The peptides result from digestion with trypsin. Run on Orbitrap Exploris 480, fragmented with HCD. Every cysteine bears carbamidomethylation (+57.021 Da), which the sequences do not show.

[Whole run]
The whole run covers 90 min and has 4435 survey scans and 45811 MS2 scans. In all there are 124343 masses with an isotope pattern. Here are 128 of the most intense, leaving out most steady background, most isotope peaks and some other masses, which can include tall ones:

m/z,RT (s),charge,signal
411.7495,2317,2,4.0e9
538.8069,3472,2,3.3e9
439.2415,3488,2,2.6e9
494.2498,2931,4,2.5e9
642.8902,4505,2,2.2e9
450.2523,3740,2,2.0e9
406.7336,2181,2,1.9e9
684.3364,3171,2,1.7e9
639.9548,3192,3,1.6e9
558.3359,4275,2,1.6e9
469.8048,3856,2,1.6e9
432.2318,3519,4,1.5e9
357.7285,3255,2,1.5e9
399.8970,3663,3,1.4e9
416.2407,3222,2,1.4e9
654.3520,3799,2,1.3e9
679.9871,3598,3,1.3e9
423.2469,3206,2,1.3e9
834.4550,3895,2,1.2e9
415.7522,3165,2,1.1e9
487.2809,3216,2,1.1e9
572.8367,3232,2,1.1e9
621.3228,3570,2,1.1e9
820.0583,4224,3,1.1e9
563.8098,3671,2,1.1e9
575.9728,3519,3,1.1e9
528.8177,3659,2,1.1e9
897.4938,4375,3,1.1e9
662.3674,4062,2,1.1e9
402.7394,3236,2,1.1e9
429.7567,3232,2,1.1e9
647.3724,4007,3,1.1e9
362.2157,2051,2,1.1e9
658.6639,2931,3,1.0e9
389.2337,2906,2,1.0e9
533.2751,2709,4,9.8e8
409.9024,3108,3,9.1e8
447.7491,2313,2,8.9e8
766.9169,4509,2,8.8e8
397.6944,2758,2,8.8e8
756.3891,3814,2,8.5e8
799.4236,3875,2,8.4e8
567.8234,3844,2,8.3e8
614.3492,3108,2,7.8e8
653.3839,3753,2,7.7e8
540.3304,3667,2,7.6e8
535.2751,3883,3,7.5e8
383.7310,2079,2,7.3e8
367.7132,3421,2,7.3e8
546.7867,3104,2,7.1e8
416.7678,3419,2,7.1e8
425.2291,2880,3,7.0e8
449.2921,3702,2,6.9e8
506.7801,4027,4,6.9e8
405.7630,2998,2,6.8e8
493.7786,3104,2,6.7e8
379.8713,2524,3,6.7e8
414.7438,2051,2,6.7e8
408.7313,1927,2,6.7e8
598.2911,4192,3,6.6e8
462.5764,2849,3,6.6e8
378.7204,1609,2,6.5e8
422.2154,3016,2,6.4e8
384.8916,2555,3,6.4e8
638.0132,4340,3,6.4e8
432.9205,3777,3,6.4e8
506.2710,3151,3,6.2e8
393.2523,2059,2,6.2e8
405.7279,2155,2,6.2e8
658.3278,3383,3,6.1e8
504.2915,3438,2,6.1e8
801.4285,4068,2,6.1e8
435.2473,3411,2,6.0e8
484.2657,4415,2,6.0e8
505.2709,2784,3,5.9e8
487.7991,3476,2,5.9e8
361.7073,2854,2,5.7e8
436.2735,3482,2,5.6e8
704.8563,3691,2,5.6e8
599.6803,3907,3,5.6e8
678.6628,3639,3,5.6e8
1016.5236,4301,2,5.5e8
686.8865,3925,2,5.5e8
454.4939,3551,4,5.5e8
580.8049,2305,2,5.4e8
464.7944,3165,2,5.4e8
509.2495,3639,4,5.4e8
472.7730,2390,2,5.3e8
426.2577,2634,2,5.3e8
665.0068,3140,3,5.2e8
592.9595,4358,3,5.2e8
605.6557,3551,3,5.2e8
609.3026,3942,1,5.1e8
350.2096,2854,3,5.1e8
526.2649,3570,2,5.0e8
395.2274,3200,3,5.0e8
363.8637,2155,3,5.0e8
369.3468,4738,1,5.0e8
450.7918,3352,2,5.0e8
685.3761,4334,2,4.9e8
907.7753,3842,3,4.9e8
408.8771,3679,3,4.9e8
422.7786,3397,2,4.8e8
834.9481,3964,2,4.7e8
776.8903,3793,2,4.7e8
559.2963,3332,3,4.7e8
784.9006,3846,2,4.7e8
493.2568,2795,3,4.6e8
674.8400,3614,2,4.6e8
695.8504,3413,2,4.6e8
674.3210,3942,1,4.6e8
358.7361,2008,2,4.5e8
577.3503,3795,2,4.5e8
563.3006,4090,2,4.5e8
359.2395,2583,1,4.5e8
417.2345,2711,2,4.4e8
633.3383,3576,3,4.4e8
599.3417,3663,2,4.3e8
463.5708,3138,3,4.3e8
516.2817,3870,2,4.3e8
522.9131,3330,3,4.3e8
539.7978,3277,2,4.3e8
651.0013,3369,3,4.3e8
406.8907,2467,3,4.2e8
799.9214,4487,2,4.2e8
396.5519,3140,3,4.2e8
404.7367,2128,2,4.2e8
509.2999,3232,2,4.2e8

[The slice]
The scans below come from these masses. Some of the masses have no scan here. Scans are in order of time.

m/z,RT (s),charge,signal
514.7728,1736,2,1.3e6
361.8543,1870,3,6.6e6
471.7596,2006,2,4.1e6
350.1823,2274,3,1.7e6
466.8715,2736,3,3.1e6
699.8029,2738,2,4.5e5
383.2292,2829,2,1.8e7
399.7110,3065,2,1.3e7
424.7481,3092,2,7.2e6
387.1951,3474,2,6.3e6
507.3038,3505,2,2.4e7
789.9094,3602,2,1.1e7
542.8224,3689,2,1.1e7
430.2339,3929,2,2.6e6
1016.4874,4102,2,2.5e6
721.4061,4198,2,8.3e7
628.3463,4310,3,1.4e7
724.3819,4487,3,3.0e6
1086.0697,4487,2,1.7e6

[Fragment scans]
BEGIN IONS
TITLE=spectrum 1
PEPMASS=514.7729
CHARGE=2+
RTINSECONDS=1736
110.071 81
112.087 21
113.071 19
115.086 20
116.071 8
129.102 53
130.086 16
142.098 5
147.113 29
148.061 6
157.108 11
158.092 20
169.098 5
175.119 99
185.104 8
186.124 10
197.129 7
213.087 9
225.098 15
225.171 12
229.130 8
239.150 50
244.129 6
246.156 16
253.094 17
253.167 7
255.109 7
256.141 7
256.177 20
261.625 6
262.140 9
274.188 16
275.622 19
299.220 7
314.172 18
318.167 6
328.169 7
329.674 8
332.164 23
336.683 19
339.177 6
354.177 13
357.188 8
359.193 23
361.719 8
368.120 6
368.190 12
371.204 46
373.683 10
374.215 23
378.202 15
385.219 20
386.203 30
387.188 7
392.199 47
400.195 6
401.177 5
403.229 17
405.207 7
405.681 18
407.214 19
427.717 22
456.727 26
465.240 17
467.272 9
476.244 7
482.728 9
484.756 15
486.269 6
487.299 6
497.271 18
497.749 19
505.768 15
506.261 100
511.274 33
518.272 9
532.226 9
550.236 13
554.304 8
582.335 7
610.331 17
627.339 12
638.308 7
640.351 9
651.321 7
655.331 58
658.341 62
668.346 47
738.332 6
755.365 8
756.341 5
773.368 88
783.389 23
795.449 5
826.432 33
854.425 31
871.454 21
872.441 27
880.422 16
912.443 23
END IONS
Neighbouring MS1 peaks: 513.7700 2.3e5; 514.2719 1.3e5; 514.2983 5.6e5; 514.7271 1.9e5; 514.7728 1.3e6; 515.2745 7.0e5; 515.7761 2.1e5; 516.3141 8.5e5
Peptide: VRDFHQAR, very strong
Fragment matches: 175.119: y(1); 246.156: y(2); 374.215: y(3); 511.274: y(4); 256.141: y(4) 2+; 658.341: y(5); 329.674: y(5) 2+; 773.368: y(6); 387.188: y(6) 2+; 465.240: y(7) 2+; 256.177: b(2); 371.204: b(3); 518.272: b(4); 655.331: b(5); 328.169: b(5) 2+; 783.389: b(6); 392.199: b(6) 2+; 854.425: b(7); 427.717: b(7) 2+; 157.108: y(1)-H2O; 158.092: y(1)-NH3; 229.130: y(2)-NH3; 357.188: y(3)-NH3; 755.365: y(6)-H2O; 756.341: y(6)-NH3; 912.443: y(7)-NH3; 456.727: y(7)-NH3 2+; 239.150: b(2)-NH3; 354.177: b(3)-NH3; 638.308: b(5)-NH3; 627.339: a(5); 826.432: a(7); 505.768: prec-H2O 2+; 506.261: prec-NH3 2+; 110.071: imm H; 112.087: imm R-NH3

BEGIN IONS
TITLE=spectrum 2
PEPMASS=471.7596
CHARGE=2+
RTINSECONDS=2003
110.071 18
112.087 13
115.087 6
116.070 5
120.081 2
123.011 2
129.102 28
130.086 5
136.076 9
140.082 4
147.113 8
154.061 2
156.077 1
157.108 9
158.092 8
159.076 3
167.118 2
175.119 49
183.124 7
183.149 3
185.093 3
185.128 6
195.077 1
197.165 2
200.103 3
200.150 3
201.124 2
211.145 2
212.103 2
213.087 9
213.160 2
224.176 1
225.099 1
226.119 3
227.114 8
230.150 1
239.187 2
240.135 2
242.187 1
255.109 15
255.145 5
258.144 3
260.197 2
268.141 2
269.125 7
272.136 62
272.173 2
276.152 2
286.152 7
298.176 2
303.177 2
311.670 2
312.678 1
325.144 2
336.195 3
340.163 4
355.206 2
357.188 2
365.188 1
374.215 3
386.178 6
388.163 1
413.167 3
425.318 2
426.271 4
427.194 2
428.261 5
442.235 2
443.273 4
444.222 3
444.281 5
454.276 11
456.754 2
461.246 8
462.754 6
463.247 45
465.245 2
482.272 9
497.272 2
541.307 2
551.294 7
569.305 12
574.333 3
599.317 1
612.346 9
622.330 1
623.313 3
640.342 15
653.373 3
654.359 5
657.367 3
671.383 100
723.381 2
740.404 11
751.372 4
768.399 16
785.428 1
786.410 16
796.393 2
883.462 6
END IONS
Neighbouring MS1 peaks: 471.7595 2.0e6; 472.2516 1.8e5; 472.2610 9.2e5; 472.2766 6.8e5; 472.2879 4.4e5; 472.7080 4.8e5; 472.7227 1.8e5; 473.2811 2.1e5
Peptide: RDPLSAQR, very strong
Fragment matches: 175.119: y(1); 303.177: y(2); 374.215: y(3); 461.246: y(4); 574.333: y(5); 671.383: y(6); 336.195: y(6) 2+; 786.410: y(7); 272.136: b(2); 482.272: b(4); 569.305: b(5); 640.342: b(6); 768.399: b(7); 157.108: y(1)-H2O; 158.092: y(1)-NH3; 286.152: y(2)-NH3; 357.188: y(3)-NH3; 444.222: y(4)-NH3; 653.373: y(6)-H2O; 654.359: y(6)-NH3; 255.109: b(2)-NH3; 465.245: b(4)-NH3; 551.294: b(5)-H2O; 276.152: b(5)-H2O 2+; 622.330: b(6)-H2O; 623.313: b(6)-NH3; 311.670: b(6)-H2O 2+; 751.372: b(7)-NH3; 454.276: a(4); 541.307: a(5); 612.346: a(6); 740.404: a(7); 462.754: prec-H2O 2+; 463.247: prec-NH3 2+; 159.076: int(SA); 183.149: int(PL-CO); 185.093: int(DP-CO); 200.103: int(AQ); 201.124: int(LS); 211.145: int(PL); 213.087: int(DP); 298.176: int(PLS); 497.272: int(PLSAQ); 112.087: imm R-NH3

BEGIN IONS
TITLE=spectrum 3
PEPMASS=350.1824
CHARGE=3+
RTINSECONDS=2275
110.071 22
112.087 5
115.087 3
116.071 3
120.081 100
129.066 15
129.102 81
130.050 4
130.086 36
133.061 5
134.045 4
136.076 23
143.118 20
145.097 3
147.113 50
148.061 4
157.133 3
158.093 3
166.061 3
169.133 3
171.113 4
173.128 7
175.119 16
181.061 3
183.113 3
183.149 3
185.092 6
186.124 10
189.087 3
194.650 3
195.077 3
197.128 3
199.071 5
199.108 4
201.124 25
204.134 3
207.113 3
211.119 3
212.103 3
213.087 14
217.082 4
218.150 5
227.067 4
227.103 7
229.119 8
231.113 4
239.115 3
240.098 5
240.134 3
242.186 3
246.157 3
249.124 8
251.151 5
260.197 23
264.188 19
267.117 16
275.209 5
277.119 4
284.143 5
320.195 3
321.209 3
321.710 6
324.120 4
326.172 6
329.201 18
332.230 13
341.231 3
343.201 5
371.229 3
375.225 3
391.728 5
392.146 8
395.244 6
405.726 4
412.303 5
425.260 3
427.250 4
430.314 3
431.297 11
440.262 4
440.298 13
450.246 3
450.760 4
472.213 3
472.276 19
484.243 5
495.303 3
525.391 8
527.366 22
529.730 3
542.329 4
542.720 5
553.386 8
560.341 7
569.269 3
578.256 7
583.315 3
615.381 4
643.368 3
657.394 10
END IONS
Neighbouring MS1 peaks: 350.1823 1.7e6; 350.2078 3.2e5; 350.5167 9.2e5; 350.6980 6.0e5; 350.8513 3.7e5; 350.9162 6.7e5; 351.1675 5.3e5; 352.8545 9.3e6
Peptide: FEDPEVGKK, very strong
Fragment matches: 147.113: y(1); 275.209: y(2); 332.230: y(3); 431.297: y(4); 560.341: y(5); 657.394: y(6); 329.201: y(6) 2+; 277.119: b(2); 392.146: b(3); 129.102: y(1)-H2O; 130.086: y(1)-NH3; 542.329: y(5)-H2O; 320.195: y(6)-H2O 2+; 249.124: a(2); 326.172: int(PEV); 120.081: imm F

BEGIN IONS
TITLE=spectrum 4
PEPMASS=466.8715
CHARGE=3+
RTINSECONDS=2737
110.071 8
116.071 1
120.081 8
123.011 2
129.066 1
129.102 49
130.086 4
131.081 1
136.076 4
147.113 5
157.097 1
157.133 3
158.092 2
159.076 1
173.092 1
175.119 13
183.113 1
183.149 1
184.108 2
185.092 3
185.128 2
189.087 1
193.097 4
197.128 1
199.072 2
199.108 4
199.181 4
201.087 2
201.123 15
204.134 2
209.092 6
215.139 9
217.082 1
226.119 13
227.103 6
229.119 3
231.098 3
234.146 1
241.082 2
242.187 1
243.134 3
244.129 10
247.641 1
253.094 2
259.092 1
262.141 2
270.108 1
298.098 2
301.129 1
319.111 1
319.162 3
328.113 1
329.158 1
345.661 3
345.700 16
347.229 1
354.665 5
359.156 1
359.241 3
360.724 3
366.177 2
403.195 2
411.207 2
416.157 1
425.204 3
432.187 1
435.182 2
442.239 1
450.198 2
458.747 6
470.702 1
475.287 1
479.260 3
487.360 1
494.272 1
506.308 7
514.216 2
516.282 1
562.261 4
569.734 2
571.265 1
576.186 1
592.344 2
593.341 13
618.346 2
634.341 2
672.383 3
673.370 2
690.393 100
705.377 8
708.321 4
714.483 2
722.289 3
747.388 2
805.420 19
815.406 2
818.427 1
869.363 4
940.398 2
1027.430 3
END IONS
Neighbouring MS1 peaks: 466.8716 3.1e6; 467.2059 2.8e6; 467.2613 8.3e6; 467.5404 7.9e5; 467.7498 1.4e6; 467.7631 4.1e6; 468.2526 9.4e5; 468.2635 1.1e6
Peptide: LEESAFCHYDK, very strong
Fragment matches: 147.113: y(1); 262.141: y(2); 425.204: y(3); 562.261: y(4); 722.289: y(5); 869.363: y(6); 435.182: y(6) 2+; 940.398: y(7); 470.702: y(7) 2+; 1027.430: y(8); 514.216: y(8) 2+; 243.134: b(2); 129.102: y(1)-H2O; 130.086: y(1)-NH3; 244.129: y(2)-H2O; 569.734: y(9)-H2O 2+; 215.139: a(2); 110.071: imm H; 120.081: imm F; 136.076: imm Y

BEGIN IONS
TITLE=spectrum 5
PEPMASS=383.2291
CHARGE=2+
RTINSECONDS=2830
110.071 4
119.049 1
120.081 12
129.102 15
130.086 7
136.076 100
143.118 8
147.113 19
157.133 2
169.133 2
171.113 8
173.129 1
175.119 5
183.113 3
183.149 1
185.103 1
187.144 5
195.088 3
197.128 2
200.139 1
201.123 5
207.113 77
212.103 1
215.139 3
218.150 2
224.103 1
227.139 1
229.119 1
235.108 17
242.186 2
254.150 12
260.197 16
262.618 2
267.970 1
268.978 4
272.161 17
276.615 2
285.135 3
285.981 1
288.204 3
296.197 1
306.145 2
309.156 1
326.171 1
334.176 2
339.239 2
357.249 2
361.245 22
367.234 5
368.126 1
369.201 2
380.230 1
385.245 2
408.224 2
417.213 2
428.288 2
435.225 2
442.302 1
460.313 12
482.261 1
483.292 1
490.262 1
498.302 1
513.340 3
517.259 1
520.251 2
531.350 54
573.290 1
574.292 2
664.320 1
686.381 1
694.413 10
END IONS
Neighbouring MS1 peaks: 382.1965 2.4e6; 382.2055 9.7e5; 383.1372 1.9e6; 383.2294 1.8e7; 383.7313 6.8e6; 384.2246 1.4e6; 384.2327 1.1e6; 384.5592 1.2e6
Peptide: AYAVTLK, strong
Fragment matches: 147.113: y(1); 260.197: y(2); 361.245: y(3); 460.313: y(4); 531.350: y(5); 694.413: y(6); 235.108: b(2); 306.145: b(3); 129.102: y(1)-H2O; 130.086: y(1)-NH3; 242.186: y(2)-H2O; 442.302: y(4)-H2O; 513.340: y(5)-H2O; 207.113: a(2); 143.118: int(AV-CO); 171.113: int(AV); 173.129: int(VT-CO); 183.113: int(VT-H2O); 187.144: int(TL-CO); 197.128: int(TL-H2O); 201.123: int(VT); 215.139: int(TL); 254.150: int(AVT-H2O); 272.161: int(AVT); 334.176: int(YAV); 385.245: int(AVTL); 435.225: int(YAVT); 136.076: imm Y

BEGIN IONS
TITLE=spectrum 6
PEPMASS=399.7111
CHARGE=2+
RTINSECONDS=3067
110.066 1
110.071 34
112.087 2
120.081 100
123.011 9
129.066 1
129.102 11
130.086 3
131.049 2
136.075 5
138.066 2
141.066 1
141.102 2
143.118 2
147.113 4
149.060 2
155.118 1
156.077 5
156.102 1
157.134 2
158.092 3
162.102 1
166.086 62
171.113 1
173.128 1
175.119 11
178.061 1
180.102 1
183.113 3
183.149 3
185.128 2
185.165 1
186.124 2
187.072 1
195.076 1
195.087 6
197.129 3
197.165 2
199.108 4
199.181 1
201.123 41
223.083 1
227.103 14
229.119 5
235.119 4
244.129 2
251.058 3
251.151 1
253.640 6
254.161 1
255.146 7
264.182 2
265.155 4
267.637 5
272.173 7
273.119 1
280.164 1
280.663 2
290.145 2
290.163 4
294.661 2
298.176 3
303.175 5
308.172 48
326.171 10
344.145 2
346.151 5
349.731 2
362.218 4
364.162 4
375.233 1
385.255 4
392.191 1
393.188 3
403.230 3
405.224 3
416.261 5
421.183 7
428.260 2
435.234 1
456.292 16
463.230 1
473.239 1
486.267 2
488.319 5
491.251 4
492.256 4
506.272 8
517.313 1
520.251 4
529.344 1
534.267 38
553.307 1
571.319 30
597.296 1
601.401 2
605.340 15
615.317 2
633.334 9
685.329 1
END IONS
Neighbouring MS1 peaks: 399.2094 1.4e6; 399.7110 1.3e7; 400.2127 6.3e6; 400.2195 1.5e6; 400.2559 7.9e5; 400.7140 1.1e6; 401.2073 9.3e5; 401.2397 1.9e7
Peptide: IGHPEVF, strong
Fragment matches: 166.086: y(1); 265.155: y(2); 491.251: y(4); 685.329: y(6); 171.113: b(2); 308.172: b(3); 405.224: b(4); 534.267: b(5); 267.637: b(5) 2+; 633.334: b(6); 473.239: y(4)-H2O; 290.163: b(3)-H2O; 143.118: a(2); 506.272: a(5); 605.340: a(6); 195.087: int(GH); 199.108: int(PE-CO); 201.123: int(EV-CO); 227.103: int(PE); 229.119: int(EV); 235.119: int(HP); 326.171: int(PEV); 346.151: int(HPE-H2O); 364.162: int(HPE); 421.183: int(GHPE); 463.230: int(HPEV); 110.071: imm H; 120.081: imm F

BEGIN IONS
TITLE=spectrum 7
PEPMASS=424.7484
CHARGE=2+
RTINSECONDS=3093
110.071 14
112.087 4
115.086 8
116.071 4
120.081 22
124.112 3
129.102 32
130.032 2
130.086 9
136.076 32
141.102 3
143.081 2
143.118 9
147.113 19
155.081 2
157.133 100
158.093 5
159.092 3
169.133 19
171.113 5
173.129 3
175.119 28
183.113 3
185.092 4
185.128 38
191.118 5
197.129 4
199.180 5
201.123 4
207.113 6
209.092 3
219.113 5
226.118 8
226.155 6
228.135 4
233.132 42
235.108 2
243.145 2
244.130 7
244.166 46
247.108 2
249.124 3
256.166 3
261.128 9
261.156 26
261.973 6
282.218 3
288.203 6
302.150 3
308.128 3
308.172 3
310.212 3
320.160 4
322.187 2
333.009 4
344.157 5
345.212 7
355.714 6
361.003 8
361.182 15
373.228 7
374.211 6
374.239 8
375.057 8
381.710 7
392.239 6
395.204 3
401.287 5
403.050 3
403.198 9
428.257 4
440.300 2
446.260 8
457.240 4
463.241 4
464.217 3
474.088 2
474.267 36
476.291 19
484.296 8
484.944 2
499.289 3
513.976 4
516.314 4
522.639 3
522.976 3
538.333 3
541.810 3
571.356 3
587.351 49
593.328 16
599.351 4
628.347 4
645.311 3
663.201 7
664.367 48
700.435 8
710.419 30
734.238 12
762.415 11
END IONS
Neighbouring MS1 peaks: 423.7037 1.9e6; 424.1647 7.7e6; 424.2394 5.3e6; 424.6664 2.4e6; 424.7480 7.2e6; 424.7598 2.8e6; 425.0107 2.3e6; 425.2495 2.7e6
Peptide: ALAFTTPK, very strong
Fragment matches: 147.113: y(1); 244.166: y(2); 345.212: y(3); 446.260: y(4); 593.328: y(5); 664.367: y(6); 185.128: b(2); 256.166: b(3); 129.102: y(1)-H2O; 130.086: y(1)-NH3; 226.155: y(2)-H2O; 157.133: a(2); 302.150: int(AFT-H2O); 320.160: int(AFT); 120.081: imm F
Probable co-eluting peptide: M[Oxidation]IIIGER (2+), giving 175.119: y(1); 261.128: b(2); 361.182: y(3); 374.211: b(3); 474.267: y(4); 587.351: y(5); 700.435: y(6)

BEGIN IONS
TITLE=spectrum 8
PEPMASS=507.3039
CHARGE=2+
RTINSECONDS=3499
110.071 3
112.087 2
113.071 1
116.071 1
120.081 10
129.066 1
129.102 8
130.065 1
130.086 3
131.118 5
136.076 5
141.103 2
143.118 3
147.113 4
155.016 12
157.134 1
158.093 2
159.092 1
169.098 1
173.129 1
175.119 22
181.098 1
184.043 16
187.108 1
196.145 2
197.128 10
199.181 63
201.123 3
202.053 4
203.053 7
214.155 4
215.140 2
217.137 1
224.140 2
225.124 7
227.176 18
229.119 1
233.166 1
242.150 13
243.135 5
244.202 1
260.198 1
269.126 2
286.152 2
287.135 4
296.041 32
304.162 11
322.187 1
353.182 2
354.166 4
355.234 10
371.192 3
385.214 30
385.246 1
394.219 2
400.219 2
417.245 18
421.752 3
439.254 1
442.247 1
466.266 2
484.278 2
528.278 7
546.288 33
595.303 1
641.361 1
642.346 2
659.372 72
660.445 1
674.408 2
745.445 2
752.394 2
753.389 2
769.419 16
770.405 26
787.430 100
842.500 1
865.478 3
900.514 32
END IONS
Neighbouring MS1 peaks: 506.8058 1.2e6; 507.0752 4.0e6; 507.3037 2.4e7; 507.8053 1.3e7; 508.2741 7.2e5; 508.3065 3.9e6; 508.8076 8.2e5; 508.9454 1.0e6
Peptide: ILQLEIER, very strong
Fragment matches: 175.119: y(1); 304.162: y(2); 417.245: y(3); 546.288: y(4); 659.372: y(5); 787.430: y(6); 394.219: y(6) 2+; 900.514: y(7); 227.176: b(2); 355.234: b(3); 158.093: y(1)-NH3; 286.152: y(2)-H2O; 287.135: y(2)-NH3; 400.219: y(3)-NH3; 528.278: y(4)-H2O; 641.361: y(5)-H2O; 642.346: y(5)-NH3; 769.419: y(6)-H2O; 770.405: y(6)-NH3; 385.214: y(6)-H2O 2+; 442.247: y(7)-NH3 2+; 199.181: a(2); 214.155: int(LQ-CO); 215.140: int(LE-CO); 225.124: int(LE-H2O); 242.150: int(LQ); 243.135: int(LE); 353.182: int(QLE-H2O); 371.192: int(QLE); 484.278: int(LQLE); 112.087: imm R-NH3

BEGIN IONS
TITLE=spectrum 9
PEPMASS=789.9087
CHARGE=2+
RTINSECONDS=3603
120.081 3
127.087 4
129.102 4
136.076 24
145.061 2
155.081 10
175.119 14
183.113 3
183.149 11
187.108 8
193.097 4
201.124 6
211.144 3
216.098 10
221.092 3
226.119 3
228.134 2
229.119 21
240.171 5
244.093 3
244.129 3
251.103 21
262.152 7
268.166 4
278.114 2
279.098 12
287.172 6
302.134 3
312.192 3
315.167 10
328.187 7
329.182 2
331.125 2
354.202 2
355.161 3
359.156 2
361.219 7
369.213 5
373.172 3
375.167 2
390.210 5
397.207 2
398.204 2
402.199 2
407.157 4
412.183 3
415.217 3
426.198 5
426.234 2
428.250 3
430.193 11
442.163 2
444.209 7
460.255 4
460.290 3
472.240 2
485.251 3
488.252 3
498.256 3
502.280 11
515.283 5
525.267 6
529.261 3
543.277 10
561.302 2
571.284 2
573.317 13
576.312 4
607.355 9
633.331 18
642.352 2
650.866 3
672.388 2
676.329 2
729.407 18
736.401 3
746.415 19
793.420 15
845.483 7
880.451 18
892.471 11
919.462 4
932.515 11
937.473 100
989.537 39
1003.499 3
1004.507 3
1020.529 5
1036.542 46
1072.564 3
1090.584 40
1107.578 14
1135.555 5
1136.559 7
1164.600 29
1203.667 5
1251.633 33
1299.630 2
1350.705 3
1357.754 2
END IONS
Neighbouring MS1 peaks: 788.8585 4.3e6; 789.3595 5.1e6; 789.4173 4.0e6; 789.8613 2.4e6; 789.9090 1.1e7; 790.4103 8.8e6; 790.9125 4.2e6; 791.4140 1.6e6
Peptide: LDVSGAVGSGEFVVSR, very strong
Fragment matches: 175.119: y(1); 262.152: y(2); 361.219: y(3); 460.290: y(4); 607.355: y(5); 736.401: y(6); 793.420: y(7); 880.451: y(8); 937.473: y(9); 1036.542: y(10); 1107.578: y(11); 1164.600: y(12); 1251.633: y(13); 1350.705: y(14); 229.119: b(2); 328.187: b(3); 415.217: b(4); 472.240: b(5); 543.277: b(6); 919.462: y(9)-H2O; 397.207: b(4)-H2O; 525.267: b(6)-H2O; 201.124: a(2); 515.283: a(6); 145.061: int(SG); 187.108: int(VS); 216.098: int(SGA); 226.119: int(VSG-H2O); 228.134: int(GAV); 244.129: int(VSG); 302.134: int(DVS); 315.167: int(VSGA); 331.125: int(GSGE); 359.156: int(DVSG); 120.081: imm F
Probable co-eluting peptide: DYYDQYGVAPMVR (2+), giving 279.098: b(2); 442.163: b(3); 502.280: y(4); 573.317: y(5); 672.388: y(6); 729.407: y(7); 892.471: y(8); 1020.529: y(9); 1135.555: y(10)

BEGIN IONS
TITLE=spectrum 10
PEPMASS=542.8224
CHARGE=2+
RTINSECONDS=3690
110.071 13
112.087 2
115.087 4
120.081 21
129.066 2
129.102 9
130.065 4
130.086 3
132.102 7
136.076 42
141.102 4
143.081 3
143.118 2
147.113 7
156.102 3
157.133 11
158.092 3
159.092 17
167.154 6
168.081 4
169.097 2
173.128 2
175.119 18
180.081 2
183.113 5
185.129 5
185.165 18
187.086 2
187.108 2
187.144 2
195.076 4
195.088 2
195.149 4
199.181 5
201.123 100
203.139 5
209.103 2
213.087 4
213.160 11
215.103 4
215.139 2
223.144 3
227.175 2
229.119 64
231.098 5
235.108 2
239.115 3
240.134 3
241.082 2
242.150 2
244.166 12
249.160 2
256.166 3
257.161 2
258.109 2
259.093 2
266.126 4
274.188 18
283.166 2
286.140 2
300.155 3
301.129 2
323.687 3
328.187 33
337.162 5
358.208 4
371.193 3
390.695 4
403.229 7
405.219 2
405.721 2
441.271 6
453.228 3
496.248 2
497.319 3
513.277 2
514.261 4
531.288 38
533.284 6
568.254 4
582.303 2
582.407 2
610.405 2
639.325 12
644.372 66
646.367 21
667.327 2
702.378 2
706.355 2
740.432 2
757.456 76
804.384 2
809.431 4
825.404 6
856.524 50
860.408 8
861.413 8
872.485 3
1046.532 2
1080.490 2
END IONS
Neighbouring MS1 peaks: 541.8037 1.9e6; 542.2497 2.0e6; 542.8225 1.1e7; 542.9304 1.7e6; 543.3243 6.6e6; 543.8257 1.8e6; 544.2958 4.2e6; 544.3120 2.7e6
Peptide: EVVILGAGGAAK, strong
Fragment matches: 147.113: y(1); 403.229: y(5); 531.288: y(7); 644.372: y(8); 757.456: y(9); 856.524: y(10); 229.119: b(2); 328.187: b(3); 441.271: b(4); 129.102: y(1)-H2O; 130.086: y(1)-NH3; 514.261: y(7)-NH3; 740.432: y(9)-NH3; 201.123: a(2); 115.087: int(AA-CO); 129.066: int(GA); 143.081: int(AA); 185.165: int(VI-CO); 199.181: int(IL-CO); 213.160: int(VI); 227.175: int(IL); 242.150: int(LGA)

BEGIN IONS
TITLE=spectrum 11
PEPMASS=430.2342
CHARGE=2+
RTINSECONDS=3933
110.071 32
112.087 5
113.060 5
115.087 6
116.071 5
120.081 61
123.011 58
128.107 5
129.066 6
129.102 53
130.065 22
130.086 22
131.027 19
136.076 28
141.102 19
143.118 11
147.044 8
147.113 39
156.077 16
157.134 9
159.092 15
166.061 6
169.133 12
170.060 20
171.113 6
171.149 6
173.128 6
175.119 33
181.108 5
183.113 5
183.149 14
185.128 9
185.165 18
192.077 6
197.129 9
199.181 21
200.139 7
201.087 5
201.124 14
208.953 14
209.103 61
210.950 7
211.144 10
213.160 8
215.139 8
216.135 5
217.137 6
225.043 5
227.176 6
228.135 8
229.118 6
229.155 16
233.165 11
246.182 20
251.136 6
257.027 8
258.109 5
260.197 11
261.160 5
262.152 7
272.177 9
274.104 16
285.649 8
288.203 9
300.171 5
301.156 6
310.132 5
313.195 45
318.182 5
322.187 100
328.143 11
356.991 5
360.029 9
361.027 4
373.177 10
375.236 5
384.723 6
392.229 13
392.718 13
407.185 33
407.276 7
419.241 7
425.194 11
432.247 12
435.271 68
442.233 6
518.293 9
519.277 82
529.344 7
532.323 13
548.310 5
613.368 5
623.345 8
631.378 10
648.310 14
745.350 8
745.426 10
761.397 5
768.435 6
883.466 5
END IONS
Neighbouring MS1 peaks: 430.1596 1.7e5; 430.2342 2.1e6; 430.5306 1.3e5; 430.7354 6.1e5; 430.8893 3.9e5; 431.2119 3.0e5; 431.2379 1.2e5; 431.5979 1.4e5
Peptide: no peptide assigned

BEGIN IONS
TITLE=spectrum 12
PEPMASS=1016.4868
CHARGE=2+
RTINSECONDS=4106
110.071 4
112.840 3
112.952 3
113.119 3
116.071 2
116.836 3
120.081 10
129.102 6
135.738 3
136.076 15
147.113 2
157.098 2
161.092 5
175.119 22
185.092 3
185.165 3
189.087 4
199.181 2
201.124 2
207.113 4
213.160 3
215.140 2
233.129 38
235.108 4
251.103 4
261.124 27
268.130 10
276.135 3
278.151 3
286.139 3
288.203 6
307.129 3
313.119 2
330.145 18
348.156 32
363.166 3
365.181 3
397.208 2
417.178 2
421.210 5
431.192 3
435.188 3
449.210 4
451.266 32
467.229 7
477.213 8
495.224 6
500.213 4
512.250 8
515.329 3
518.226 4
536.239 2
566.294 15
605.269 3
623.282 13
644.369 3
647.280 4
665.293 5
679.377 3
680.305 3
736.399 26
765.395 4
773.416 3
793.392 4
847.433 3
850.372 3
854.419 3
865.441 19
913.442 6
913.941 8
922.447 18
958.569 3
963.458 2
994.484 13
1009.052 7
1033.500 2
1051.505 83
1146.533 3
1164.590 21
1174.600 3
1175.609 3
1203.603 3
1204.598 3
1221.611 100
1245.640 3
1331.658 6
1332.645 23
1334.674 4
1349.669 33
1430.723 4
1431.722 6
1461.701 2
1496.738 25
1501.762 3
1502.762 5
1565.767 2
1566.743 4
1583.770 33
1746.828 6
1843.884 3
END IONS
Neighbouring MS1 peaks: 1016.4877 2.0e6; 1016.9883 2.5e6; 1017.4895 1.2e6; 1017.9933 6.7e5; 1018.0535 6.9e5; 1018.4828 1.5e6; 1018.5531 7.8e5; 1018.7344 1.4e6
Peptide: TSPYSFQGLGEEGIDYLR, very strong
Fragment matches: 175.119: y(1); 288.203: y(2); 451.266: y(3); 566.294: y(4); 679.377: y(5); 736.399: y(6); 865.441: y(7); 994.484: y(8); 1051.505: y(9); 1164.590: y(10); 1221.611: y(11); 1349.669: y(12); 1496.738: y(13); 1583.770: y(14); 1746.828: y(15); 1843.884: y(16); 922.447: y(16) 2+; 189.087: b(2); 286.139: b(3); 536.239: b(5); 847.433: y(7)-H2O; 1033.500: y(9)-H2O; 1203.603: y(11)-H2O; 1331.658: y(12)-H2O; 1332.645: y(12)-NH3; 1565.767: y(14)-H2O; 1566.743: y(14)-NH3; 913.442: y(16)-H2O 2+; 913.941: y(16)-NH3 2+; 268.130: b(3)-H2O; 431.192: b(4)-H2O; 518.226: b(5)-H2O; 665.293: b(6)-H2O; 850.372: b(8)-H2O; 963.458: b(9)-H2O; 161.092: a(2); 157.098: int(SP-CO); 185.092: int(SP); 207.113: int(SF-CO); 233.129: int(PY-CO); 235.108: int(SF); 251.103: int(YS); 261.124: int(PY); 276.135: int(FQ); 330.145: int(SPY-H2O); 348.156: int(SPY); 363.166: int(SFQ); 435.188: int(SPYS); 495.224: int(PYSF); 623.282: int(PYSFQ); 680.305: int(PYSFQG); 120.081: imm F; 136.076: imm Y; 1204.598: y(11)-H2O iso1

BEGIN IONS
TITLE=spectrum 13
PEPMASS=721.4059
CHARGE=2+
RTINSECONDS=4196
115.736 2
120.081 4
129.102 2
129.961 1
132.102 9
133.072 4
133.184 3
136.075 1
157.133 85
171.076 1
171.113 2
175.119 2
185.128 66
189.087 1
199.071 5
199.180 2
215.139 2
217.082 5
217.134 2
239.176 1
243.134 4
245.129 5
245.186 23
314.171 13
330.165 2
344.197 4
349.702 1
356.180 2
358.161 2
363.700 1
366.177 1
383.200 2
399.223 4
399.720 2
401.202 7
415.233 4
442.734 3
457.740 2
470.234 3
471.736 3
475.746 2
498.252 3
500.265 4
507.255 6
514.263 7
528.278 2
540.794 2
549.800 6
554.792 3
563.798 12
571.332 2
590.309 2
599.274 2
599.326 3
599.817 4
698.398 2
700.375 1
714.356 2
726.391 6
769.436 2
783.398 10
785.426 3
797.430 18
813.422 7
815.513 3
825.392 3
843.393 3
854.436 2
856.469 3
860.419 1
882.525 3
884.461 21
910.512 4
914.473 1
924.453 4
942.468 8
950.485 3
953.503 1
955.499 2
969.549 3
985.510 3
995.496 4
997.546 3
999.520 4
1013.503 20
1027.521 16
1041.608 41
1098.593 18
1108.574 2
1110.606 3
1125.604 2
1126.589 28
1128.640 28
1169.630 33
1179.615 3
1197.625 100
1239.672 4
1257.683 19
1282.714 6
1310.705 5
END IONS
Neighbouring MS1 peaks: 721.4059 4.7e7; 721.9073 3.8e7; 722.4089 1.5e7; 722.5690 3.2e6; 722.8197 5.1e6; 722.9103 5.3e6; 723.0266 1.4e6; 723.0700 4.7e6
Peptide: ALESPERPFVAIL, very strong
Fragment matches: 132.102: y(1); 245.186: y(2); 815.513: y(7); 1041.608: y(9); 1128.640: y(10); 1257.683: y(11); 185.128: b(2); 314.171: b(3); 401.202: b(4); 498.252: b(5); 783.398: b(7); 1027.521: b(9); 514.263: b(9) 2+; 1126.589: b(10); 563.798: b(10) 2+; 1197.625: b(11); 1310.705: b(12); 1239.672: y(11)-H2O; 1108.574: b(10)-H2O; 554.792: b(10)-H2O 2+; 1179.615: b(11)-H2O; 590.309: b(11)-H2O 2+; 157.133: a(2); 999.520: a(9); 1098.593: a(10); 1169.630: a(11); 1282.714: a(12); 171.113: int(VA); 189.087: int(ES-CO); 199.071: int(ES-H2O); 215.139: int(LE-CO); 217.082: int(ES); 217.134: int(PF-CO); 243.134: int(LE); 245.129: int(PF); 330.165: int(LES); 344.197: int(PFV); 415.233: int(PFVA); 470.234: int(SPER); 726.391: int(PERPFV); 120.081: imm F

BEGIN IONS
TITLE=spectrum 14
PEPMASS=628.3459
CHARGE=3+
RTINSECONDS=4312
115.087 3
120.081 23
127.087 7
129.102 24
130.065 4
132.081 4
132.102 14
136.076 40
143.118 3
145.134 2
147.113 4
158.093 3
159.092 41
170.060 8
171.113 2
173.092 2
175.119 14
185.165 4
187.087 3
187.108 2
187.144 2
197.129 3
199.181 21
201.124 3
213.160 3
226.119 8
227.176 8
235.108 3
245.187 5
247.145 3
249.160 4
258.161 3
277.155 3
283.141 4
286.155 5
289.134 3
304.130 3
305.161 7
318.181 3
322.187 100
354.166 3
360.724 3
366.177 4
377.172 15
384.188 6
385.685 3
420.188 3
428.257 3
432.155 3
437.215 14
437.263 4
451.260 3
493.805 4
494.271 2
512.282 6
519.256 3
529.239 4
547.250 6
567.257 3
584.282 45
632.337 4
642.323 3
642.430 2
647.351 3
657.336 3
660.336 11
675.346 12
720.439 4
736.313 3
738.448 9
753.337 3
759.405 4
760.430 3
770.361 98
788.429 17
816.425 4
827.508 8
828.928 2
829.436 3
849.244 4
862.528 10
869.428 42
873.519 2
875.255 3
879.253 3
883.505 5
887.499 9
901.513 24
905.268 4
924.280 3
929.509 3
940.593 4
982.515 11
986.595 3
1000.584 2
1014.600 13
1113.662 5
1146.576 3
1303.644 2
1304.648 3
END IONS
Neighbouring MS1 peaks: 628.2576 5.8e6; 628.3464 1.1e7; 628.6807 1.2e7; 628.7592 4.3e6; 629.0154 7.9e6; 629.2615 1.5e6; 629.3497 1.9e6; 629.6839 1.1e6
Peptide: IIKPQGTYLVWFDFR, very strong
Fragment matches: 175.119: y(1); 322.187: y(2); 437.215: y(3); 584.282: y(4); 770.361: y(5); 385.685: y(5) 2+; 869.428: y(6); 982.515: y(7); 1303.644: y(10); 828.928: y(13) 2+; 227.176: b(2); 738.448: b(7); 901.513: b(8); 451.260: b(8) 2+; 1014.600: b(9); 1113.662: b(10); 158.093: y(1)-NH3; 305.161: y(2)-NH3; 420.188: y(3)-NH3; 567.257: y(4)-NH3; 753.337: y(5)-NH3; 377.172: y(5)-NH3 2+; 720.439: b(7)-H2O; 360.724: b(7)-H2O 2+; 883.505: b(8)-H2O; 199.181: a(2); 873.519: a(8); 185.165: int(LV-CO); 213.160: int(LV); 226.119: int(PQ); 249.160: int(YL-CO); 258.161: int(VW-CO); 277.155: int(YL); 283.141: int(PQG); 286.155: int(VW); 384.188: int(PQGT); 547.250: int(PQGTY); 660.336: int(PQGTYL); 120.081: imm F; 136.076: imm Y; 159.092: imm W; 829.436: y(13) 2+ iso1; 1304.648: y(10) iso1

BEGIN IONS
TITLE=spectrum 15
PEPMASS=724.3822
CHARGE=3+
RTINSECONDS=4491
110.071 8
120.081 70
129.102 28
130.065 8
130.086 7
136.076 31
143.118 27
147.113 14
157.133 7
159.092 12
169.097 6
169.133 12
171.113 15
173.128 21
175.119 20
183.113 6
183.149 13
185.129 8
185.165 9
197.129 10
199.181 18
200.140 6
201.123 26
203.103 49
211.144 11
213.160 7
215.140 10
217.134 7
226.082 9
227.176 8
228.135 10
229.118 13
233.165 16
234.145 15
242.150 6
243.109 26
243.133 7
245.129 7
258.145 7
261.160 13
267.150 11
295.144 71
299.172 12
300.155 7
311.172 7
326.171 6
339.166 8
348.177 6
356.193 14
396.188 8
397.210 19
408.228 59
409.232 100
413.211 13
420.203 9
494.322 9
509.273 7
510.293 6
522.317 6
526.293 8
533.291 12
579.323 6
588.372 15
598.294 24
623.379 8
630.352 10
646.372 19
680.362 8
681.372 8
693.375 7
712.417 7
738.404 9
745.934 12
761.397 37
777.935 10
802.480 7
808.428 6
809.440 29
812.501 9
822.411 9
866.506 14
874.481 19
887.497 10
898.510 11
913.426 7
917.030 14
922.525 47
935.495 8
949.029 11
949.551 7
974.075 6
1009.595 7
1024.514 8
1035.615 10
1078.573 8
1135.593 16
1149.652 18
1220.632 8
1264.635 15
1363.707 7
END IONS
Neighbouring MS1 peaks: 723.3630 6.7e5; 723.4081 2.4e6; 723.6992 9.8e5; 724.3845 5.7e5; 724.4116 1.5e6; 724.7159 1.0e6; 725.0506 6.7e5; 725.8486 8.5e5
Peptide: NQINQPLVEGGFIDLINMR, very strong
Fragment matches: 175.119: y(1); 420.203: y(3); 533.291: y(4); 267.150: y(4) 2+; 646.372: y(5); 761.397: y(6); 874.481: y(7); 1078.573: y(9); 1135.593: y(10); 1264.635: y(11); 1363.707: y(12); 243.109: b(2); 356.193: b(3); 598.294: b(5); 808.428: b(7); 226.082: b(2)-NH3; 339.166: b(3)-NH3; 120.081: imm F

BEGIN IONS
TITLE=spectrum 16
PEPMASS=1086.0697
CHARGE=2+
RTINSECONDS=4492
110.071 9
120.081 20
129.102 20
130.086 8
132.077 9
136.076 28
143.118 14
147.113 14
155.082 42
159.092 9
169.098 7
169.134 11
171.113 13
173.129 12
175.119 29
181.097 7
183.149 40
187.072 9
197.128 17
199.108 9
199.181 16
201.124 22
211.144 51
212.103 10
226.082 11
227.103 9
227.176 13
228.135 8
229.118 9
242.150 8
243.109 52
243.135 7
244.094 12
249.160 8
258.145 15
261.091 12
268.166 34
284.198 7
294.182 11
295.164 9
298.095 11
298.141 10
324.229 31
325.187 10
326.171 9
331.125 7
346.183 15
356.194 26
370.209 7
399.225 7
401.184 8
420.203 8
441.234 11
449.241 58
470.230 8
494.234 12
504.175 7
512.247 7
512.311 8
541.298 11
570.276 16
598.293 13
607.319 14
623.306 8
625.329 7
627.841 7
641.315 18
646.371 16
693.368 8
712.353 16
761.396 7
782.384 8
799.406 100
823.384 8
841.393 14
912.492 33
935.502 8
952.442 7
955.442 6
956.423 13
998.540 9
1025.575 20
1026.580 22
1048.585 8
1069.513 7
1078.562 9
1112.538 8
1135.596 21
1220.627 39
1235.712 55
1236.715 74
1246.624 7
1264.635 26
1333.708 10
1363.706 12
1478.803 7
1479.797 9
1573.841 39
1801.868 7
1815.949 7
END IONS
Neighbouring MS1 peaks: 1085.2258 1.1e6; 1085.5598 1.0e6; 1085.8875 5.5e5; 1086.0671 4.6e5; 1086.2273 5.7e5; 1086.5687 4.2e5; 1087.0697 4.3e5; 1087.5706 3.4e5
The same neutral mass as scan 15, in a different charge state and at about the same time. Shared peaks include that scan's y(1), y(3), y(5), y(6), y(9), y(10), y(11) and y(12).
Peptide: NQINQPLVEGGFIDLINMR, very strong
Fragment matches: 175.119: y(1); 420.203: y(3); 646.371: y(5); 761.396: y(6); 1078.562: y(9); 1135.596: y(10); 1264.635: y(11); 1363.706: y(12); 1573.841: y(14); 1815.949: y(16); 243.109: b(2); 356.194: b(3); 470.230: b(4); 598.293: b(5); 1246.624: y(11)-H2O; 226.082: b(2)-NH3; 120.081: imm F

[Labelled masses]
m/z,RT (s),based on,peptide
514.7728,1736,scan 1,VRDFHQAR
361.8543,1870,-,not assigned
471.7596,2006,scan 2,RDPLSAQR
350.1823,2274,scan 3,FEDPEVGKK
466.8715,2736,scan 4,LEESAFCHYDK
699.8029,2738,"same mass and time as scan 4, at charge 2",LEESAFCHYDK
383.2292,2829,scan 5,AYAVTLK
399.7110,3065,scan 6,IGHPEVF
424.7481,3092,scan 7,ALAFTTPK
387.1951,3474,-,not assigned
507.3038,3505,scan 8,ILQLEIER
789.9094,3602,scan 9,LDVSGAVGSGEFVVSR
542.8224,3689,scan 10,EVVILGAGGAAK
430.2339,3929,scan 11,not assigned
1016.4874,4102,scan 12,TSPYSFQGLGEEGIDYLR
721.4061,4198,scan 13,ALESPERPFVAIL
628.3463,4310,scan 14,IIKPQGTYLVWFDFR
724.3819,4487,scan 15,NQINQPLVEGGFIDLINMR
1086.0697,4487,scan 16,NQINQPLVEGGFIDLINMR